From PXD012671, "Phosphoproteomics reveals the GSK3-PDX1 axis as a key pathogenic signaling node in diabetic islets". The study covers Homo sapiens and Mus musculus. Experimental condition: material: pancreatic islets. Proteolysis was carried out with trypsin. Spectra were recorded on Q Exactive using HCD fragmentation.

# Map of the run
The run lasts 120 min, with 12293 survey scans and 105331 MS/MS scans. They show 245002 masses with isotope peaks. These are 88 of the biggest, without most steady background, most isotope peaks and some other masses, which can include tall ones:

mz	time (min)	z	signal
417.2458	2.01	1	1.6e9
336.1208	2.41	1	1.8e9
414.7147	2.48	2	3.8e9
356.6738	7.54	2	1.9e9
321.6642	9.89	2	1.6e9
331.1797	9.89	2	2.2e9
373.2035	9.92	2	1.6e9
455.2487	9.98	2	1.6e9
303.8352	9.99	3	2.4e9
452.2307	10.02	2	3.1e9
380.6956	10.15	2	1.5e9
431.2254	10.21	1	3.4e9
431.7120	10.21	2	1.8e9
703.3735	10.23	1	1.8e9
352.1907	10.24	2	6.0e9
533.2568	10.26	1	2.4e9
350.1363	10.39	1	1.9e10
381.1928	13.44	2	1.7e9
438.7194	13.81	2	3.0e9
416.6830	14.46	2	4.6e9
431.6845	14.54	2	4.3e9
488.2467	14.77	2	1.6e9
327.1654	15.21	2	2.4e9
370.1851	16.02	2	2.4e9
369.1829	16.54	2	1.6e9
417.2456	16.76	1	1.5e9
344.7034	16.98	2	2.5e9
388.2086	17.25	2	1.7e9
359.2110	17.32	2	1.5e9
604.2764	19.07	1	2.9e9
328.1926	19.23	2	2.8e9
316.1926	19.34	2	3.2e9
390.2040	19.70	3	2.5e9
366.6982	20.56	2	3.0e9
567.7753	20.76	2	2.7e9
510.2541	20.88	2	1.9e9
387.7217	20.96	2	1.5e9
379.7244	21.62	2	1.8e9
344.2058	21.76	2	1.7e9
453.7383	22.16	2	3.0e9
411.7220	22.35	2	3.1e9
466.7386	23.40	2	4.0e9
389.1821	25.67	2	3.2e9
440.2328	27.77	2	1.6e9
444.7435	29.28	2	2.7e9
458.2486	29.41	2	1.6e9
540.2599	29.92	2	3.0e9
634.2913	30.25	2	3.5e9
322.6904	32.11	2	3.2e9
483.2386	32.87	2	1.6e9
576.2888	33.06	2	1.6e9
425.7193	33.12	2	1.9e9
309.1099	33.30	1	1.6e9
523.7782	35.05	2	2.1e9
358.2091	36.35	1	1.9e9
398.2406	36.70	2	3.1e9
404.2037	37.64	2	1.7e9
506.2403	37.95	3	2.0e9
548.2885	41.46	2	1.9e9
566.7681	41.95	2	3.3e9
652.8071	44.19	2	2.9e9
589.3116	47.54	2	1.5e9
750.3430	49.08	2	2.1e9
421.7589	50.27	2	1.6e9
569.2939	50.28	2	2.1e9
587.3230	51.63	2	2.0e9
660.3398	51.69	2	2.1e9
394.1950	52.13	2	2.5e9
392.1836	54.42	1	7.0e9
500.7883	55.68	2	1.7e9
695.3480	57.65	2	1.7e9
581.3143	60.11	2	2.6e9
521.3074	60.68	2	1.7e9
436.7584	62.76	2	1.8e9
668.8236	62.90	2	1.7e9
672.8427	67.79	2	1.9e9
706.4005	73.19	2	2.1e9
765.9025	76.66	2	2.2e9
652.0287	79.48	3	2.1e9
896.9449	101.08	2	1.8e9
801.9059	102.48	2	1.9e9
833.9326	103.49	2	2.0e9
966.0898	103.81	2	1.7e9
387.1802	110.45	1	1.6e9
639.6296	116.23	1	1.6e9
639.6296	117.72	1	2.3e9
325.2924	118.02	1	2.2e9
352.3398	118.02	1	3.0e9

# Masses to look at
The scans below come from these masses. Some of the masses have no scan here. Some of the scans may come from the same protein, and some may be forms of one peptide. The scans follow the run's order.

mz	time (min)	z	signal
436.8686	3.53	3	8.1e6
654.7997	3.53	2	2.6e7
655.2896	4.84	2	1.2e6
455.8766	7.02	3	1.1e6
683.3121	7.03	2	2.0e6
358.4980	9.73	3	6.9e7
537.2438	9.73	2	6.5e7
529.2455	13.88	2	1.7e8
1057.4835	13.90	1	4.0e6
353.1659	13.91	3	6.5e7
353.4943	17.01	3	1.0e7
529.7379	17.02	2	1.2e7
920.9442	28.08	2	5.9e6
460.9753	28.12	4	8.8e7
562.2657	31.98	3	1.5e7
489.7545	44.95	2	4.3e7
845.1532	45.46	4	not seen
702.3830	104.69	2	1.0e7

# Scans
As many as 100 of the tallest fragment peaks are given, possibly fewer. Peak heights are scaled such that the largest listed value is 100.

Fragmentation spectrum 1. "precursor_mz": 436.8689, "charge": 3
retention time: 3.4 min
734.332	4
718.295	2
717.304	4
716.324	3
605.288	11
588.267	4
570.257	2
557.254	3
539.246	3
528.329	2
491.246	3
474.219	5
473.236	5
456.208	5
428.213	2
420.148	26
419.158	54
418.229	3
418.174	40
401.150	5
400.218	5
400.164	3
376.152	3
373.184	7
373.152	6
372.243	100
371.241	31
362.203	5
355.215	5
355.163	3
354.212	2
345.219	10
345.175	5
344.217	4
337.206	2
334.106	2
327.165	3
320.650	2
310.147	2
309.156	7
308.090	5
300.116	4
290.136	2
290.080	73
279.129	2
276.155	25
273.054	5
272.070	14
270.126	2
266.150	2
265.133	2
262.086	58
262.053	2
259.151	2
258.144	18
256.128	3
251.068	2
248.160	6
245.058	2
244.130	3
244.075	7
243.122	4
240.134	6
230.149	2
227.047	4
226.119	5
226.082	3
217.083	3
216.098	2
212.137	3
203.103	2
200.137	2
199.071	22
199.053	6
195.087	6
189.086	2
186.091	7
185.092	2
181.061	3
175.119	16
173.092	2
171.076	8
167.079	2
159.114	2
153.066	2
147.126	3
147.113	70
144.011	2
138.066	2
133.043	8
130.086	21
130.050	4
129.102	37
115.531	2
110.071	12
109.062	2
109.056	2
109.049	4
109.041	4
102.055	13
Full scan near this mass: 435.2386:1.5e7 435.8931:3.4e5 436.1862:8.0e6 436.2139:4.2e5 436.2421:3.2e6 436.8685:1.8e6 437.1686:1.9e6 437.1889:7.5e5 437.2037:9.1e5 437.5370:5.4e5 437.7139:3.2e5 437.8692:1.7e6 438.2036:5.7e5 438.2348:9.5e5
Leading candidate: DKETTENENTK
Est. probability: 0.99
Protein: Secretogranin-1 (CHGB, P05060)
Ions assigned: [(102.055, "Imm-E"), (129.102, "y1-H2O"), (130.086, "y1-NH3"), (147.113, "y1"), (173.092, "y3-NH3^2+"), (226.119, "b2-H2O"), (230.149, "y2-H2O"), (244.130, "b2"), (248.160, "y2"), (279.129, "b5-H2O^2+"), (345.175, "a3"), (355.163, "b3-H2O"), (362.203, "y3"), (456.208, "b4-H2O"), (473.236, "y4-H2O"), (474.219, "b4"), (491.246, "y4"), (557.254, "b5-H2O"), (588.267, "y5-NH3"), (605.288, "y5"), (716.324, "y6-H2O"), (717.304, "y6-NH3"), (734.332, "y6")]

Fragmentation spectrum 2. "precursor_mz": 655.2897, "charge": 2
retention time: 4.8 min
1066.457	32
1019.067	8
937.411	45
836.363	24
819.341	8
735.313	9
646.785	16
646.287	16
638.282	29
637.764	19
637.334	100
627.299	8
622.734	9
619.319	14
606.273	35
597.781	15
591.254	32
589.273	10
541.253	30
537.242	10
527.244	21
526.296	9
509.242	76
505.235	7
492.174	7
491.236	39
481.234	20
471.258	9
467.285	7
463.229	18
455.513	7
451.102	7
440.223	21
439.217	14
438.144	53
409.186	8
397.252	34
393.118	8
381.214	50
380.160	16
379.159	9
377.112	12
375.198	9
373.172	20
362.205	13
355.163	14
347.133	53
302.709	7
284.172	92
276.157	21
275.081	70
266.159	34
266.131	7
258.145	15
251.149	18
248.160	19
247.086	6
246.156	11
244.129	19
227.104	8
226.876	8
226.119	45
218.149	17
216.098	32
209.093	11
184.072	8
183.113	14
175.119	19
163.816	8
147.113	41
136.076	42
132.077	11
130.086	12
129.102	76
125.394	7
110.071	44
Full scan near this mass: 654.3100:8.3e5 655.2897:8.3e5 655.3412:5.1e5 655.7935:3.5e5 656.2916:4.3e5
Relative to scan 1, this peptide measures about 0.98 Da heavier. The peaks in common include that scan's b2, y1, y2 and y3. Moved by the same mass: that scan's y5 to 606.273, y6 to 735.313.
Leading candidate: DKETTEN[Deamidated]ENTK
Est. probability: 0.98
Protein: Secretogranin-1 (CHGB, P05060)
Ions assigned: [(129.102, "y1-H2O"), (130.086, "y1-NH3"), (147.113, "y1"), (226.119, "b2-H2O"), (227.104, "b2-NH3"), (244.129, "b2"), (248.160, "y2"), (355.163, "b3-H2O"), (362.205, "y3"), (373.172, "b3"), (589.273, "y10-NH3^2+"), (597.781, "y10^2+"), (606.273, "y5"), (646.287, "precursor-H2O^2+"), (646.785, "precursor-NH3^2+"), (735.313, "y6"), (819.341, "b7"), (836.363, "y7"), (937.411, "y8"), (1066.457, "y9")]

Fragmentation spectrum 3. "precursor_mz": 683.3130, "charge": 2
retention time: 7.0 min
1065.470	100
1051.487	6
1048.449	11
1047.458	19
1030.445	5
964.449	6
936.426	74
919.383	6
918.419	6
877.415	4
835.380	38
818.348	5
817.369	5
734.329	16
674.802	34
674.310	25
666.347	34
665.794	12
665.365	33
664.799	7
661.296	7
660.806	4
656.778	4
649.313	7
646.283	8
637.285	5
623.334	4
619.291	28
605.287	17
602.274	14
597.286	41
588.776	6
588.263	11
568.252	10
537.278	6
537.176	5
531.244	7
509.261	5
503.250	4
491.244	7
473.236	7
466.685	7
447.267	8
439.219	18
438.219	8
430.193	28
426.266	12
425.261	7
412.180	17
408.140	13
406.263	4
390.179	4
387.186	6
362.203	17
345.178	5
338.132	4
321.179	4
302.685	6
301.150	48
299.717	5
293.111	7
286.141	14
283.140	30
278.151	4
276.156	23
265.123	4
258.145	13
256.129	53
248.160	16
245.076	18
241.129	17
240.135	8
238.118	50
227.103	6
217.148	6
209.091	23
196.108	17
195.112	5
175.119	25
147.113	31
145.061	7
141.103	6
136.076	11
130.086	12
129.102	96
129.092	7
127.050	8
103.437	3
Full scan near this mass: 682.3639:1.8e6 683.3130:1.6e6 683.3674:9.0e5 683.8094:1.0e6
Against scan 1, this peptide measures about 57.03 Da heavier. The peaks in common include scan 1's y1, y2, y3, y4, y5 and y6. Moved by the same mass: scan 1's b2 to 301.150, b4 to 531.244.
Leading candidate: [Carbamidomethyl]-DKETTENENTK
Est. probability: 0.90
Protein: Secretogranin-1 (CHGB, P05060)
Ions assigned: [(129.102, "y1-H2O"), (130.086, "y1-NH3"), (145.061, "a1"), (147.113, "y1"), (240.135, "internal KE-H2O"), (248.160, "y2"), (258.145, "internal KE"), (283.140, "b2-H2O"), (301.150, "b2"), (345.178, "y3-NH3"), (362.203, "y3"), (412.180, "b3-H2O"), (430.193, "b3"), (473.236, "y4-H2O"), (491.244, "y4"), (531.244, "b4"), (588.263, "y5-NH3"), (588.776, "y10-NH3^2+"), (597.286, "y10^2+"), (605.287, "y5"), (674.310, "precursor-H2O^2+"), (674.802, "precursor-NH3^2+"), (734.329, "y6"), (817.369, "y7-H2O"), (818.348, "y7-NH3"), (835.380, "y7"), (918.419, "y8-H2O"), (936.426, "y8"), (1047.458, "y9-H2O"), (1048.449, "y9-NH3"), (1065.470, "y9")]

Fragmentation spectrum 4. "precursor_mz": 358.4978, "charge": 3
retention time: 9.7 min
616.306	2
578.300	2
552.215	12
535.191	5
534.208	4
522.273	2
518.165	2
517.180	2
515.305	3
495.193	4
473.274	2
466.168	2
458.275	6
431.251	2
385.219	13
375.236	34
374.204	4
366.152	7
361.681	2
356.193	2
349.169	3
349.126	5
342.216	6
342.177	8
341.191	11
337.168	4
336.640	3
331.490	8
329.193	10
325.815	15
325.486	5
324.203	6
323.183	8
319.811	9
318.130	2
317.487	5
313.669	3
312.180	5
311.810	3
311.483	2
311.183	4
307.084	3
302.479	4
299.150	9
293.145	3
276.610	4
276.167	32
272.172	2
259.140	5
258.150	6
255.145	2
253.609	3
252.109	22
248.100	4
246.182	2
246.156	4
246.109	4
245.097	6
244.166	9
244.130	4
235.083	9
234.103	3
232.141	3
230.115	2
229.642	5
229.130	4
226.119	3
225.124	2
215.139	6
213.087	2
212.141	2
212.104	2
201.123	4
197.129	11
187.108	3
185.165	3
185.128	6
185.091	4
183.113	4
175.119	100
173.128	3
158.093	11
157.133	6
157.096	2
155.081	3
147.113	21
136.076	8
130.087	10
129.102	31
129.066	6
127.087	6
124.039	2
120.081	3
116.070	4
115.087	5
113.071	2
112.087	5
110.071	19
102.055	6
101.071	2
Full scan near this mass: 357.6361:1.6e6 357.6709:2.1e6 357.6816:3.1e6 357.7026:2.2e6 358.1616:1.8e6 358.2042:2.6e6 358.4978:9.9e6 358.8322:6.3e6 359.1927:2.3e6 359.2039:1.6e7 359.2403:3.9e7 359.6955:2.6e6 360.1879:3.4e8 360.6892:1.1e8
Leading candidate: NHNEGM[Oxidation]VTR
Est. probability: 0.99
Protein: Secretogranin-1 (CHGB, P05060)
Ions assigned: [(102.055, "Imm-E"), (110.071, "Imm-H"), (112.087, "Imm-R-NH3"), (158.093, "y1-NH3"), (173.128, "internal VT-CO"), (175.119, "y1"), (183.113, "internal VT-H2O"), (201.123, "internal VT"), (235.083, "b2-NH3"), (248.100, "b4^2+"), (252.109, "b2"), (259.140, "y2-NH3"), (276.167, "y2"), (276.610, "b5^2+"), (337.168, "precursor-CH4SO^3+"), (349.126, "b3-NH3"), (366.152, "b3"), (375.236, "y3"), (458.275, "y4-CH4SO"), (495.193, "b4"), (522.273, "y4"), (534.208, "b5-H2O"), (535.191, "b5-NH3"), (552.215, "b5")]

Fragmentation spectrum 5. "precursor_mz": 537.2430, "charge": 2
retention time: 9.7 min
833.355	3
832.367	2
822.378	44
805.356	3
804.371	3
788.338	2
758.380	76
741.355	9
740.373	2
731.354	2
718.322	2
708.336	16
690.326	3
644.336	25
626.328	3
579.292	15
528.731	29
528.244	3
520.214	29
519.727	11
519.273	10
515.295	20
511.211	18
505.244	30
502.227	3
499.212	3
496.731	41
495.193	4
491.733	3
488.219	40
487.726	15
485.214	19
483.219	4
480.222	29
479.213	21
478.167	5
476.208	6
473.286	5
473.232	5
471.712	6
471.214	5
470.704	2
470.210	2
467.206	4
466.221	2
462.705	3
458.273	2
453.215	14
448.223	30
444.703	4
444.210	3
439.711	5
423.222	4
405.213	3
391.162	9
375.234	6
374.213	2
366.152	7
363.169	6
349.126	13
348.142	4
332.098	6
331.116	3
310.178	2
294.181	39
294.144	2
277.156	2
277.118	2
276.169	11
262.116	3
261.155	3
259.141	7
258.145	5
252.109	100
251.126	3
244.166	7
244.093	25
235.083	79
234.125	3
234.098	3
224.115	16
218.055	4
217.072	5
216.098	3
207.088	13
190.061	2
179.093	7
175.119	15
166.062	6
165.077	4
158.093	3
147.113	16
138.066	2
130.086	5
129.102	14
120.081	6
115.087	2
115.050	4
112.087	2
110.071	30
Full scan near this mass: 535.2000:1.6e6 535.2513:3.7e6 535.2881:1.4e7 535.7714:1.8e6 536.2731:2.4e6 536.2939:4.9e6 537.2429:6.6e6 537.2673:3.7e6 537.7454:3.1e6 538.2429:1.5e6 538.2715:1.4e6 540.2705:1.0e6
The same neutral mass as scan 4, at another charge and at about the same time. Shared peaks include that scan's b2, b3, b4, y1, y2 and y3.
Leading candidate: NHNEGM[Oxidation]VTR
Est. probability: 0.99
Protein: Secretogranin-1 (CHGB, P05060)
Ions assigned: [(110.071, "Imm-H"), (112.087, "Imm-R-NH3"), (158.093, "y1-NH3"), (175.119, "y1"), (216.098, "internal NE-CO"), (224.115, "a2"), (234.098, "b2-H2O"), (235.083, "b2-NH3"), (244.093, "internal NE"), (252.109, "b2"), (259.141, "y2-NH3"), (276.169, "y2"), (348.142, "b3-H2O"), (349.126, "b3-NH3"), (366.152, "b3"), (375.234, "y3"), (448.223, "y8-CH4SO^2+"), (458.273, "y4-CH4SO"), (471.214, "y8-H2O^2+"), (471.712, "y8-NH3^2+"), (478.167, "b4-NH3"), (480.222, "y8^2+"), (495.193, "b4"), (505.244, "y4-NH3"), (515.295, "y5-CH4SO"), (528.731, "precursor-NH3^2+"), (579.292, "y5"), (644.336, "y6-CH4SO"), (690.326, "y6-H2O"), (708.336, "y6"), (758.380, "y7-CH4SO"), (804.371, "y7-H2O"), (805.356, "y7-NH3"), (822.378, "y7")]

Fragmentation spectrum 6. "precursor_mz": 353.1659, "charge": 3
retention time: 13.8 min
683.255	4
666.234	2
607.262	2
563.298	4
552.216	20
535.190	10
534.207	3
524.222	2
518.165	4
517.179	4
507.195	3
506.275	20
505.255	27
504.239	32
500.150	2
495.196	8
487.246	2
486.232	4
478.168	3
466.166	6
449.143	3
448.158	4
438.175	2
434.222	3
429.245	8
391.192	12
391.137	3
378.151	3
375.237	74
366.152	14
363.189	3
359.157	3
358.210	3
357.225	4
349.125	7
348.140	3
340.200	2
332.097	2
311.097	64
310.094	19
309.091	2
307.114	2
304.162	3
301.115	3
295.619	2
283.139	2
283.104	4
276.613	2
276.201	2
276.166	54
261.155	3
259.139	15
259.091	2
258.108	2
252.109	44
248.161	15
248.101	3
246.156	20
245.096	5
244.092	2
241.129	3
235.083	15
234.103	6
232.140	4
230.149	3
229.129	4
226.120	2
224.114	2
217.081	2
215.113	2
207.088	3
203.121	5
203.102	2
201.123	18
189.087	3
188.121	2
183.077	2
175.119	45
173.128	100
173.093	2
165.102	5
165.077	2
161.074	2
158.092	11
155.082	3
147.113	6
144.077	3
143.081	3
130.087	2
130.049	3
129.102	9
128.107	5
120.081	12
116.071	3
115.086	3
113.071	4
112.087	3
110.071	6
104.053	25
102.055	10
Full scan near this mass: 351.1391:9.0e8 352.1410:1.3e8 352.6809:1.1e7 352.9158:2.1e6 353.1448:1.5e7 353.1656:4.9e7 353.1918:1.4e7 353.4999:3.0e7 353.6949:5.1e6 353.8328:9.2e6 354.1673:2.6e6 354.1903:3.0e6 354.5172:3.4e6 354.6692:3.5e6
Against scan 5, the neutral mass is about 16.00 Da lighter. The peaks in common include that scan's b2, b3, b4, y1, y2 and y3. Shifted by that mass: that scan's y5 to 563.298.
Leading candidate: NHNEGMVTR
Est. probability: 0.99
Protein: Secretogranin-1 (CHGB, P05060)
Ions assigned: [(102.055, "Imm-E"), (104.053, "Imm-M"), (110.071, "Imm-H"), (112.087, "Imm-R-NH3"), (158.092, "y1-NH3"), (173.128, "internal VT-CO"), (175.119, "y1"), (188.121, "y3^2+"), (201.123, "internal VT"), (224.114, "a2"), (235.083, "b2-NH3"), (244.092, "internal NE"), (248.101, "b4^2+"), (252.109, "b2"), (259.139, "y2-NH3"), (276.166, "y2"), (276.613, "b5^2+"), (283.104, "internal NEG-H2O"), (301.115, "internal NEG"), (348.140, "b3-H2O"), (349.125, "b3-NH3"), (357.225, "y3-H2O"), (358.210, "y3-NH3"), (366.152, "b3"), (375.237, "y3"), (438.175, "internal HNEG"), (478.168, "b4-NH3"), (495.196, "b4"), (506.275, "y4"), (524.222, "a5"), (534.207, "b5-H2O"), (535.190, "b5-NH3"), (552.216, "b5"), (563.298, "y5"), (666.234, "b6-NH3"), (683.255, "b6")]

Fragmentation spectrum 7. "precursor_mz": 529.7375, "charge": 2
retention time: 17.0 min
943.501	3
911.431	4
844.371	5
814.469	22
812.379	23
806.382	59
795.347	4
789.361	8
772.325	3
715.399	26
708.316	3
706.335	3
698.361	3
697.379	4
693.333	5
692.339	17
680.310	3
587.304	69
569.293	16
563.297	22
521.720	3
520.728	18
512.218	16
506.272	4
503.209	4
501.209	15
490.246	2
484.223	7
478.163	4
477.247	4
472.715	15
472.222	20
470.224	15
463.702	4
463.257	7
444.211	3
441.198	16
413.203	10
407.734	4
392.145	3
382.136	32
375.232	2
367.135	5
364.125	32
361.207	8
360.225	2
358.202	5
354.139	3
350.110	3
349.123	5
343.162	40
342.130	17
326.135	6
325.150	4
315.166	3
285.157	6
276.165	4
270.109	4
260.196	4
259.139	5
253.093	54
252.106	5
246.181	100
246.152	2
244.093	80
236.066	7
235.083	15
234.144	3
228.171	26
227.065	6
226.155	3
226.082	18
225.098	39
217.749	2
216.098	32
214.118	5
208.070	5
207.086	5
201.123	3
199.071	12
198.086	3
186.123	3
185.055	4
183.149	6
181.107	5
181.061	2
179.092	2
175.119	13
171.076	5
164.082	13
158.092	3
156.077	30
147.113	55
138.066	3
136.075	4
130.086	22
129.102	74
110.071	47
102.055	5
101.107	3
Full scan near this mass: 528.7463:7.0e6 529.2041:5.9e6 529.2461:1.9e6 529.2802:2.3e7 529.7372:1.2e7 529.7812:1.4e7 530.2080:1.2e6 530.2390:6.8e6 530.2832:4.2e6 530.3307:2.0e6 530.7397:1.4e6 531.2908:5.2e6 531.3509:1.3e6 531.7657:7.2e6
Against scan 6, the neutral mass is about 0.98 Da heavier. Recurring here: scan 6's y1, y2, y3, y4 and y5. Shifted by that mass: scan 6's b2 to 253.093, b3 to 367.135.
Leading candidate: N[Deamidated]HNEGMVTR
Est. probability: 0.98
Protein: Secretogranin-1 (CHGB, P05060)
Ions assigned: [(102.055, "Imm-E"), (110.071, "Imm-H"), (158.092, "y1-NH3"), (175.119, "y1"), (225.098, "a2"), (235.083, "b2-H2O"), (236.066, "b2-NH3"), (253.093, "b2"), (259.139, "y2-NH3"), (276.165, "y2"), (349.123, "b3-H2O"), (350.110, "b3-NH3"), (358.202, "y3-NH3"), (367.135, "b3"), (375.232, "y3"), (463.702, "y8-NH3^2+"), (472.222, "y8^2+"), (478.163, "b4-H2O"), (506.272, "y4"), (520.728, "precursor-H2O^2+"), (563.297, "y5"), (692.339, "y6"), (789.361, "y7-NH3"), (806.382, "y7")]

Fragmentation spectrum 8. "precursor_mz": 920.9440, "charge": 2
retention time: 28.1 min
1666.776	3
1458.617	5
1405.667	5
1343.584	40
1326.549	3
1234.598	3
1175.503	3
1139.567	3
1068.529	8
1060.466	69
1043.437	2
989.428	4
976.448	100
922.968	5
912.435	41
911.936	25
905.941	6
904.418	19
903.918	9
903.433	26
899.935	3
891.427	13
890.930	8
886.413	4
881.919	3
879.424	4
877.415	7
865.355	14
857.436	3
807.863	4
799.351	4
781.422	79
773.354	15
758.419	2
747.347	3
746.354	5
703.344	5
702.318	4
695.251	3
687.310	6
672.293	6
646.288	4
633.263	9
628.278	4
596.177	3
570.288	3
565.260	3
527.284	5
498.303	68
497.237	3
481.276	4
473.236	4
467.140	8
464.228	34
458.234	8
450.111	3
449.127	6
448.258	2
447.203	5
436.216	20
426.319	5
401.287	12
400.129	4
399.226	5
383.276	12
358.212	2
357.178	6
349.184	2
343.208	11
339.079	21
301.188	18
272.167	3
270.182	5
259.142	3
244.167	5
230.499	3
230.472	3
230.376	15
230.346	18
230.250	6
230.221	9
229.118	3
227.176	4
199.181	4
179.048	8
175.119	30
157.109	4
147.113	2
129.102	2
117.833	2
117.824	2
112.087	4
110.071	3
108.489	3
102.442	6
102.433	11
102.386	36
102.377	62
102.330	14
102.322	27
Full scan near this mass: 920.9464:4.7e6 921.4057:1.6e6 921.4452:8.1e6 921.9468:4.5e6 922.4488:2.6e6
Leading candidate: LLRDPADASEAHESSSR
Est. probability: 0.99
Protein: Secretogranin-1 (CHGB, P05060)
Ions assigned: [(110.071, "Imm-H"), (112.087, "Imm-R-NH3"), (157.109, "y1-H2O"), (175.119, "y1"), (199.181, "a2"), (227.176, "b2"), (349.184, "y3"), (383.276, "b3"), (436.216, "y4"), (481.276, "b4-NH3"), (498.303, "b4"), (565.260, "y5"), (570.288, "b11^2+"), (672.293, "y13^2+"), (702.318, "y6"), (703.344, "b13^2+"), (773.354, "y7"), (781.422, "b7"), (799.351, "y15-NH3^2+"), (807.863, "y15^2+"), (911.936, "precursor-H2O^2+"), (912.435, "precursor-NH3^2+"), (989.428, "y9"), (1043.437, "y10-NH3"), (1060.466, "y10"), (1068.529, "b10"), (1139.567, "b11"), (1175.503, "y11"), (1326.549, "y13-NH3"), (1343.584, "y13"), (1405.667, "b13"), (1458.617, "y14"), (1666.776, "b16")]

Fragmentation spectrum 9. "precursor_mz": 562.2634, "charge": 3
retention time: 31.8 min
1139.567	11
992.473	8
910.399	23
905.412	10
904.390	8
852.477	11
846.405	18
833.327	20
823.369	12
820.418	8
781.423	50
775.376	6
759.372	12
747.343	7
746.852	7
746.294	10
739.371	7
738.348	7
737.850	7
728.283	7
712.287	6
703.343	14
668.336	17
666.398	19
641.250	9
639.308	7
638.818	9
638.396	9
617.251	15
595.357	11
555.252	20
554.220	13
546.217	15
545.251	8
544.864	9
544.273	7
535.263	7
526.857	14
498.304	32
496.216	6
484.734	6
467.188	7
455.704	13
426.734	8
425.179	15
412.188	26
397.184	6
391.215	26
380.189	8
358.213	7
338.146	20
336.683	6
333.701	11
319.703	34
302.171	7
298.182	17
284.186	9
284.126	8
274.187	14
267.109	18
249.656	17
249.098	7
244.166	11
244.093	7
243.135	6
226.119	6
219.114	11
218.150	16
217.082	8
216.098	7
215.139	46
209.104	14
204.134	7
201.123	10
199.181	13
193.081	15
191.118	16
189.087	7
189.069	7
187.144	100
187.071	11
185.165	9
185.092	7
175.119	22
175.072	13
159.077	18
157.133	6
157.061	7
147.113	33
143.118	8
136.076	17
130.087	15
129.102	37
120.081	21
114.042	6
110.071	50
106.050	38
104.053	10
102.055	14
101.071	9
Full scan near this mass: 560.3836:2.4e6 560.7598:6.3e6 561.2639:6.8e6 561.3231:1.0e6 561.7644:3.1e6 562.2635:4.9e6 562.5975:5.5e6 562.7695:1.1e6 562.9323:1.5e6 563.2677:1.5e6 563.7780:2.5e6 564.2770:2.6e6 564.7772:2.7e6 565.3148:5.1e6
Against scan 8, this peptide measures about 156.11 Da lighter. The peaks in common include that scan's b4, b7, b11 and b13^2+. Moved by the same mass: scan 8's y3 to 193.081 (y2 here), y6 to 546.217 (y5 here), y7 to 617.251 (y6 here), y9 to 833.327 (y8 here).
Leading candidate: LLRDPADASEAHESSS
Est. probability: 0.99
Protein: Secretogranin-1 (CHGB, P05060)
Ions assigned: [(102.055, "Imm-E"), (106.050, "y1"), (110.071, "Imm-H"), (175.072, "y2-H2O"), (193.081, "y2"), (199.181, "a2"), (249.656, "b4^2+"), (284.126, "internal DPA"), (298.182, "b5^2+"), (333.701, "b6^2+"), (338.146, "internal EAH"), (391.215, "b7^2+"), (425.179, "internal SEAH"), (426.734, "b8^2+"), (467.188, "internal EAHE"), (498.304, "b4"), (546.217, "y5"), (595.357, "b5"), (617.251, "y6"), (638.396, "a6"), (638.818, "b12^2+"), (666.398, "b6"), (703.343, "b13^2+"), (728.283, "y7-H2O"), (737.850, "b14-H2O^2+"), (738.348, "b14-NH3^2+"), (746.294, "y7"), (746.852, "b14^2+"), (781.423, "b7"), (833.327, "y8"), (1139.567, "b11")]

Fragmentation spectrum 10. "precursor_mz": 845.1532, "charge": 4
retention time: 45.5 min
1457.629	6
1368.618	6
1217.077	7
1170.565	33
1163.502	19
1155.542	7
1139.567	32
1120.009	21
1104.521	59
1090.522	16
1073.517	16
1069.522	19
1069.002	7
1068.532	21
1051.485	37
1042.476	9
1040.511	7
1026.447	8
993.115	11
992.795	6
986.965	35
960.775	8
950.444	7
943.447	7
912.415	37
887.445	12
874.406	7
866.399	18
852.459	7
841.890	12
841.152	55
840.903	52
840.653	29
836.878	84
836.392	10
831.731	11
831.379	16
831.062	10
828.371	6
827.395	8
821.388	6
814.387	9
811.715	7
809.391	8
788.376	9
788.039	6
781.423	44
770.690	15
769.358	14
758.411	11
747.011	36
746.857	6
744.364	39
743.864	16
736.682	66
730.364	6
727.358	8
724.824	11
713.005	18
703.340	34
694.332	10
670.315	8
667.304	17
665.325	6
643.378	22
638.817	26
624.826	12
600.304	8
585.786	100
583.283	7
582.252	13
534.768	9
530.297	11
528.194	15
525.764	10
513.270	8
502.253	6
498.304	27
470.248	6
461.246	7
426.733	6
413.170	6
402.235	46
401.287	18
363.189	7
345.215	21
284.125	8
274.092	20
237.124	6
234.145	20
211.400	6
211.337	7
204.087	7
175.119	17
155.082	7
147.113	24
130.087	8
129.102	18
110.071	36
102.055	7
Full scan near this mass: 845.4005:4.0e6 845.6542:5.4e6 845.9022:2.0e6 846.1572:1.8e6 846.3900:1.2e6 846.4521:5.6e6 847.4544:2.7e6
Relative to scan 8, this peptide measures about 1536.71 Da heavier. The peaks in common include that scan's b4, b7, b10, b11 and b13^2+.
Leading candidate: LLRDPADASEAHESSSRGEAGAPGEEDIQGPTK
Est. probability: 0.99
Protein: Secretogranin-1 (CHGB, P05060)
Ions assigned: [(102.055, "Imm-E"), (110.071, "Imm-H"), (129.102, "y1-H2O"), (130.087, "y1-NH3"), (147.113, "y1"), (155.082, "internal PG"), (284.125, "internal DPA"), (345.215, "y3"), (402.235, "y4"), (413.170, "internal PGEE"), (426.733, "b8^2+"), (461.246, "b9-H2O^2+"), (470.248, "b9^2+"), (498.304, "b4"), (513.270, "y5-NH3"), (525.764, "b10-H2O^2+"), (528.194, "internal PGEED"), (530.297, "y5"), (534.768, "b10^2+"), (585.786, "y11^2+"), (638.817, "b12^2+"), (643.378, "y6"), (670.315, "b19^3+"), (694.332, "b13-H2O^2+"), (703.340, "b13^2+"), (713.005, "b21^3+"), (736.682, "b22^3+"), (746.857, "b14^2+"), (747.011, "y22^3+"), (758.411, "y7"), (769.358, "y16-H2O^2+"), (770.690, "y23^3+"), (781.423, "b7"), (788.039, "b24^3+"), (788.376, "b24^3+ iso1"), (831.062, "b25^3+"), (840.653, "precursor-H2O^4+"), (840.903, "precursor-NH3^4+"), (841.152, "precursor-NH3^4+ iso1"), (852.459, "b8"), (866.399, "y26^3+"), (887.445, "y8"), (912.415, "b27^3+"), (943.447, "y19^2+"), (960.775, "y29^3+"), (986.965, "y20^2+"), (992.795, "b29^3+"), (1042.476, "y21-H2O^2+"), (1051.485, "y21^2+"), (1068.532, "b10"), (1069.002, "b21^2+"), (1073.517, "y10"), (1104.521, "b22^2+"), (1120.009, "y22^2+"), (1139.567, "b11"), (1155.542, "y23^2+"), (1170.565, "y11")]

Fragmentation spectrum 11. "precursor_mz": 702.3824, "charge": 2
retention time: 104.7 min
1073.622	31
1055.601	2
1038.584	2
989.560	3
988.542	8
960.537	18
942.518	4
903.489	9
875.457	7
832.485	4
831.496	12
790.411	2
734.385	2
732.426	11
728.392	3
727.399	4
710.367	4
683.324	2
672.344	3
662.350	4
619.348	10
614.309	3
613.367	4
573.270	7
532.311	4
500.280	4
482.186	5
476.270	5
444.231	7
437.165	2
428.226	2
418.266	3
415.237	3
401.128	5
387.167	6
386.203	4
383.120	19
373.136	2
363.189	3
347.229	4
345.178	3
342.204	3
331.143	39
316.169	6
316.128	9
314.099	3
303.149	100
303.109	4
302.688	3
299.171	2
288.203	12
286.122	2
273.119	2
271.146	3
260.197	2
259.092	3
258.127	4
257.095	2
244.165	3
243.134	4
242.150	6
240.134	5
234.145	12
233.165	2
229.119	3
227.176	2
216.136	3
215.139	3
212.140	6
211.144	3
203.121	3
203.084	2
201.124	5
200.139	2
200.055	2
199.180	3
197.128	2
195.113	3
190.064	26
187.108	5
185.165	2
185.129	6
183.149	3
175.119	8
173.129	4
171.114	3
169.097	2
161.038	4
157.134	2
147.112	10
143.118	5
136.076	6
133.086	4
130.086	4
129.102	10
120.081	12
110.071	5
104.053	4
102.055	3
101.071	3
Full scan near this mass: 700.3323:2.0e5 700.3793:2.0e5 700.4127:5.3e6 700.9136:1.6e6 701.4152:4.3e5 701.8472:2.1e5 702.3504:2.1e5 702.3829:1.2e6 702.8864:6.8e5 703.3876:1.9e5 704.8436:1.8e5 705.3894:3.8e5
Leading candidate: [Carbamidomethyl]-C[Carbamidomethyl]IIEVLSNALSK
Est. probability: 0.70
Protein: Secretogranin-1 (CHGB, P05060), if the peptide is right
Ions assigned: [(102.055, "Imm-E"), (129.102, "y1-H2O"), (130.086, "y1-NH3"), (147.112, "y1"), (157.134, "internal AL-CO"), (173.129, "internal LS-CO"), (185.129, "internal AL"), (190.064, "a1"), (199.180, "internal II-CO"), (201.124, "internal LS"), (215.139, "internal IE-CO"), (216.136, "y2-H2O"), (227.176, "internal II"), (229.119, "internal EV"), (234.145, "y2"), (243.134, "internal IE"), (273.119, "internal SNA"), (299.171, "internal NAL"), (303.149, "a2"), (331.143, "b2"), (342.204, "internal IEV"), (347.229, "y3"), (386.203, "internal LSNA"), (418.266, "y4"), (444.231, "b3"), (532.311, "y5"), (573.270, "b4"), (619.348, "y6"), (672.344, "b5"), (732.426, "y7"), (831.496, "y8"), (942.518, "y9-H2O"), (960.537, "y9"), (1055.601, "y10-H2O"), (1073.622, "y10")]

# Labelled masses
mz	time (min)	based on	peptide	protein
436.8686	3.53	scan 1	DKETTENENTK	CHGB
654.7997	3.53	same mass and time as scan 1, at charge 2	DKETTENENTK	CHGB
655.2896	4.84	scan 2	DKETTEN[Deamidated]ENTK	CHGB
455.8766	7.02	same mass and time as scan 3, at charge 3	[Carbamidomethyl]-DKETTENENTK	CHGB
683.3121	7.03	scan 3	[Carbamidomethyl]-DKETTENENTK	CHGB
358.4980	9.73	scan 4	NHNEGM[Oxidation]VTR	CHGB
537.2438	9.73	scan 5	NHNEGM[Oxidation]VTR	CHGB
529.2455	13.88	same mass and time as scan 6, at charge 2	NHNEGMVTR	CHGB
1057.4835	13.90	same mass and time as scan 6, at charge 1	NHNEGMVTR	CHGB
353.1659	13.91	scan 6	NHNEGMVTR	CHGB
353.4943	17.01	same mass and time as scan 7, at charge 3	N[Deamidated]HNEGMVTR	CHGB
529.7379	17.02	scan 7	N[Deamidated]HNEGMVTR	CHGB
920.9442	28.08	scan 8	LLRDPADASEAHESSSR	CHGB
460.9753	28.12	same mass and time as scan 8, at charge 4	LLRDPADASEAHESSSR	CHGB
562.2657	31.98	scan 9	LLRDPADASEAHESSS	CHGB
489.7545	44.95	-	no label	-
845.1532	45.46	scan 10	LLRDPADASEAHESSSRGEAGAPGEEDIQGPTK	CHGB
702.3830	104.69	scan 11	[Carbamidomethyl]-C[Carbamidomethyl]IIEVLSNALSK (uncertain)	CHGB, if the peptide is right

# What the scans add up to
- Scans 1, 2, 3, 4, 5, 6, 7, 8, 9 and 10: 5 peptides of Secretogranin-1 (CHGB, P05060). These scans cover residues 27-35, 70-80 and 85-117 of its 677 residues. Scan 11 may belong here too.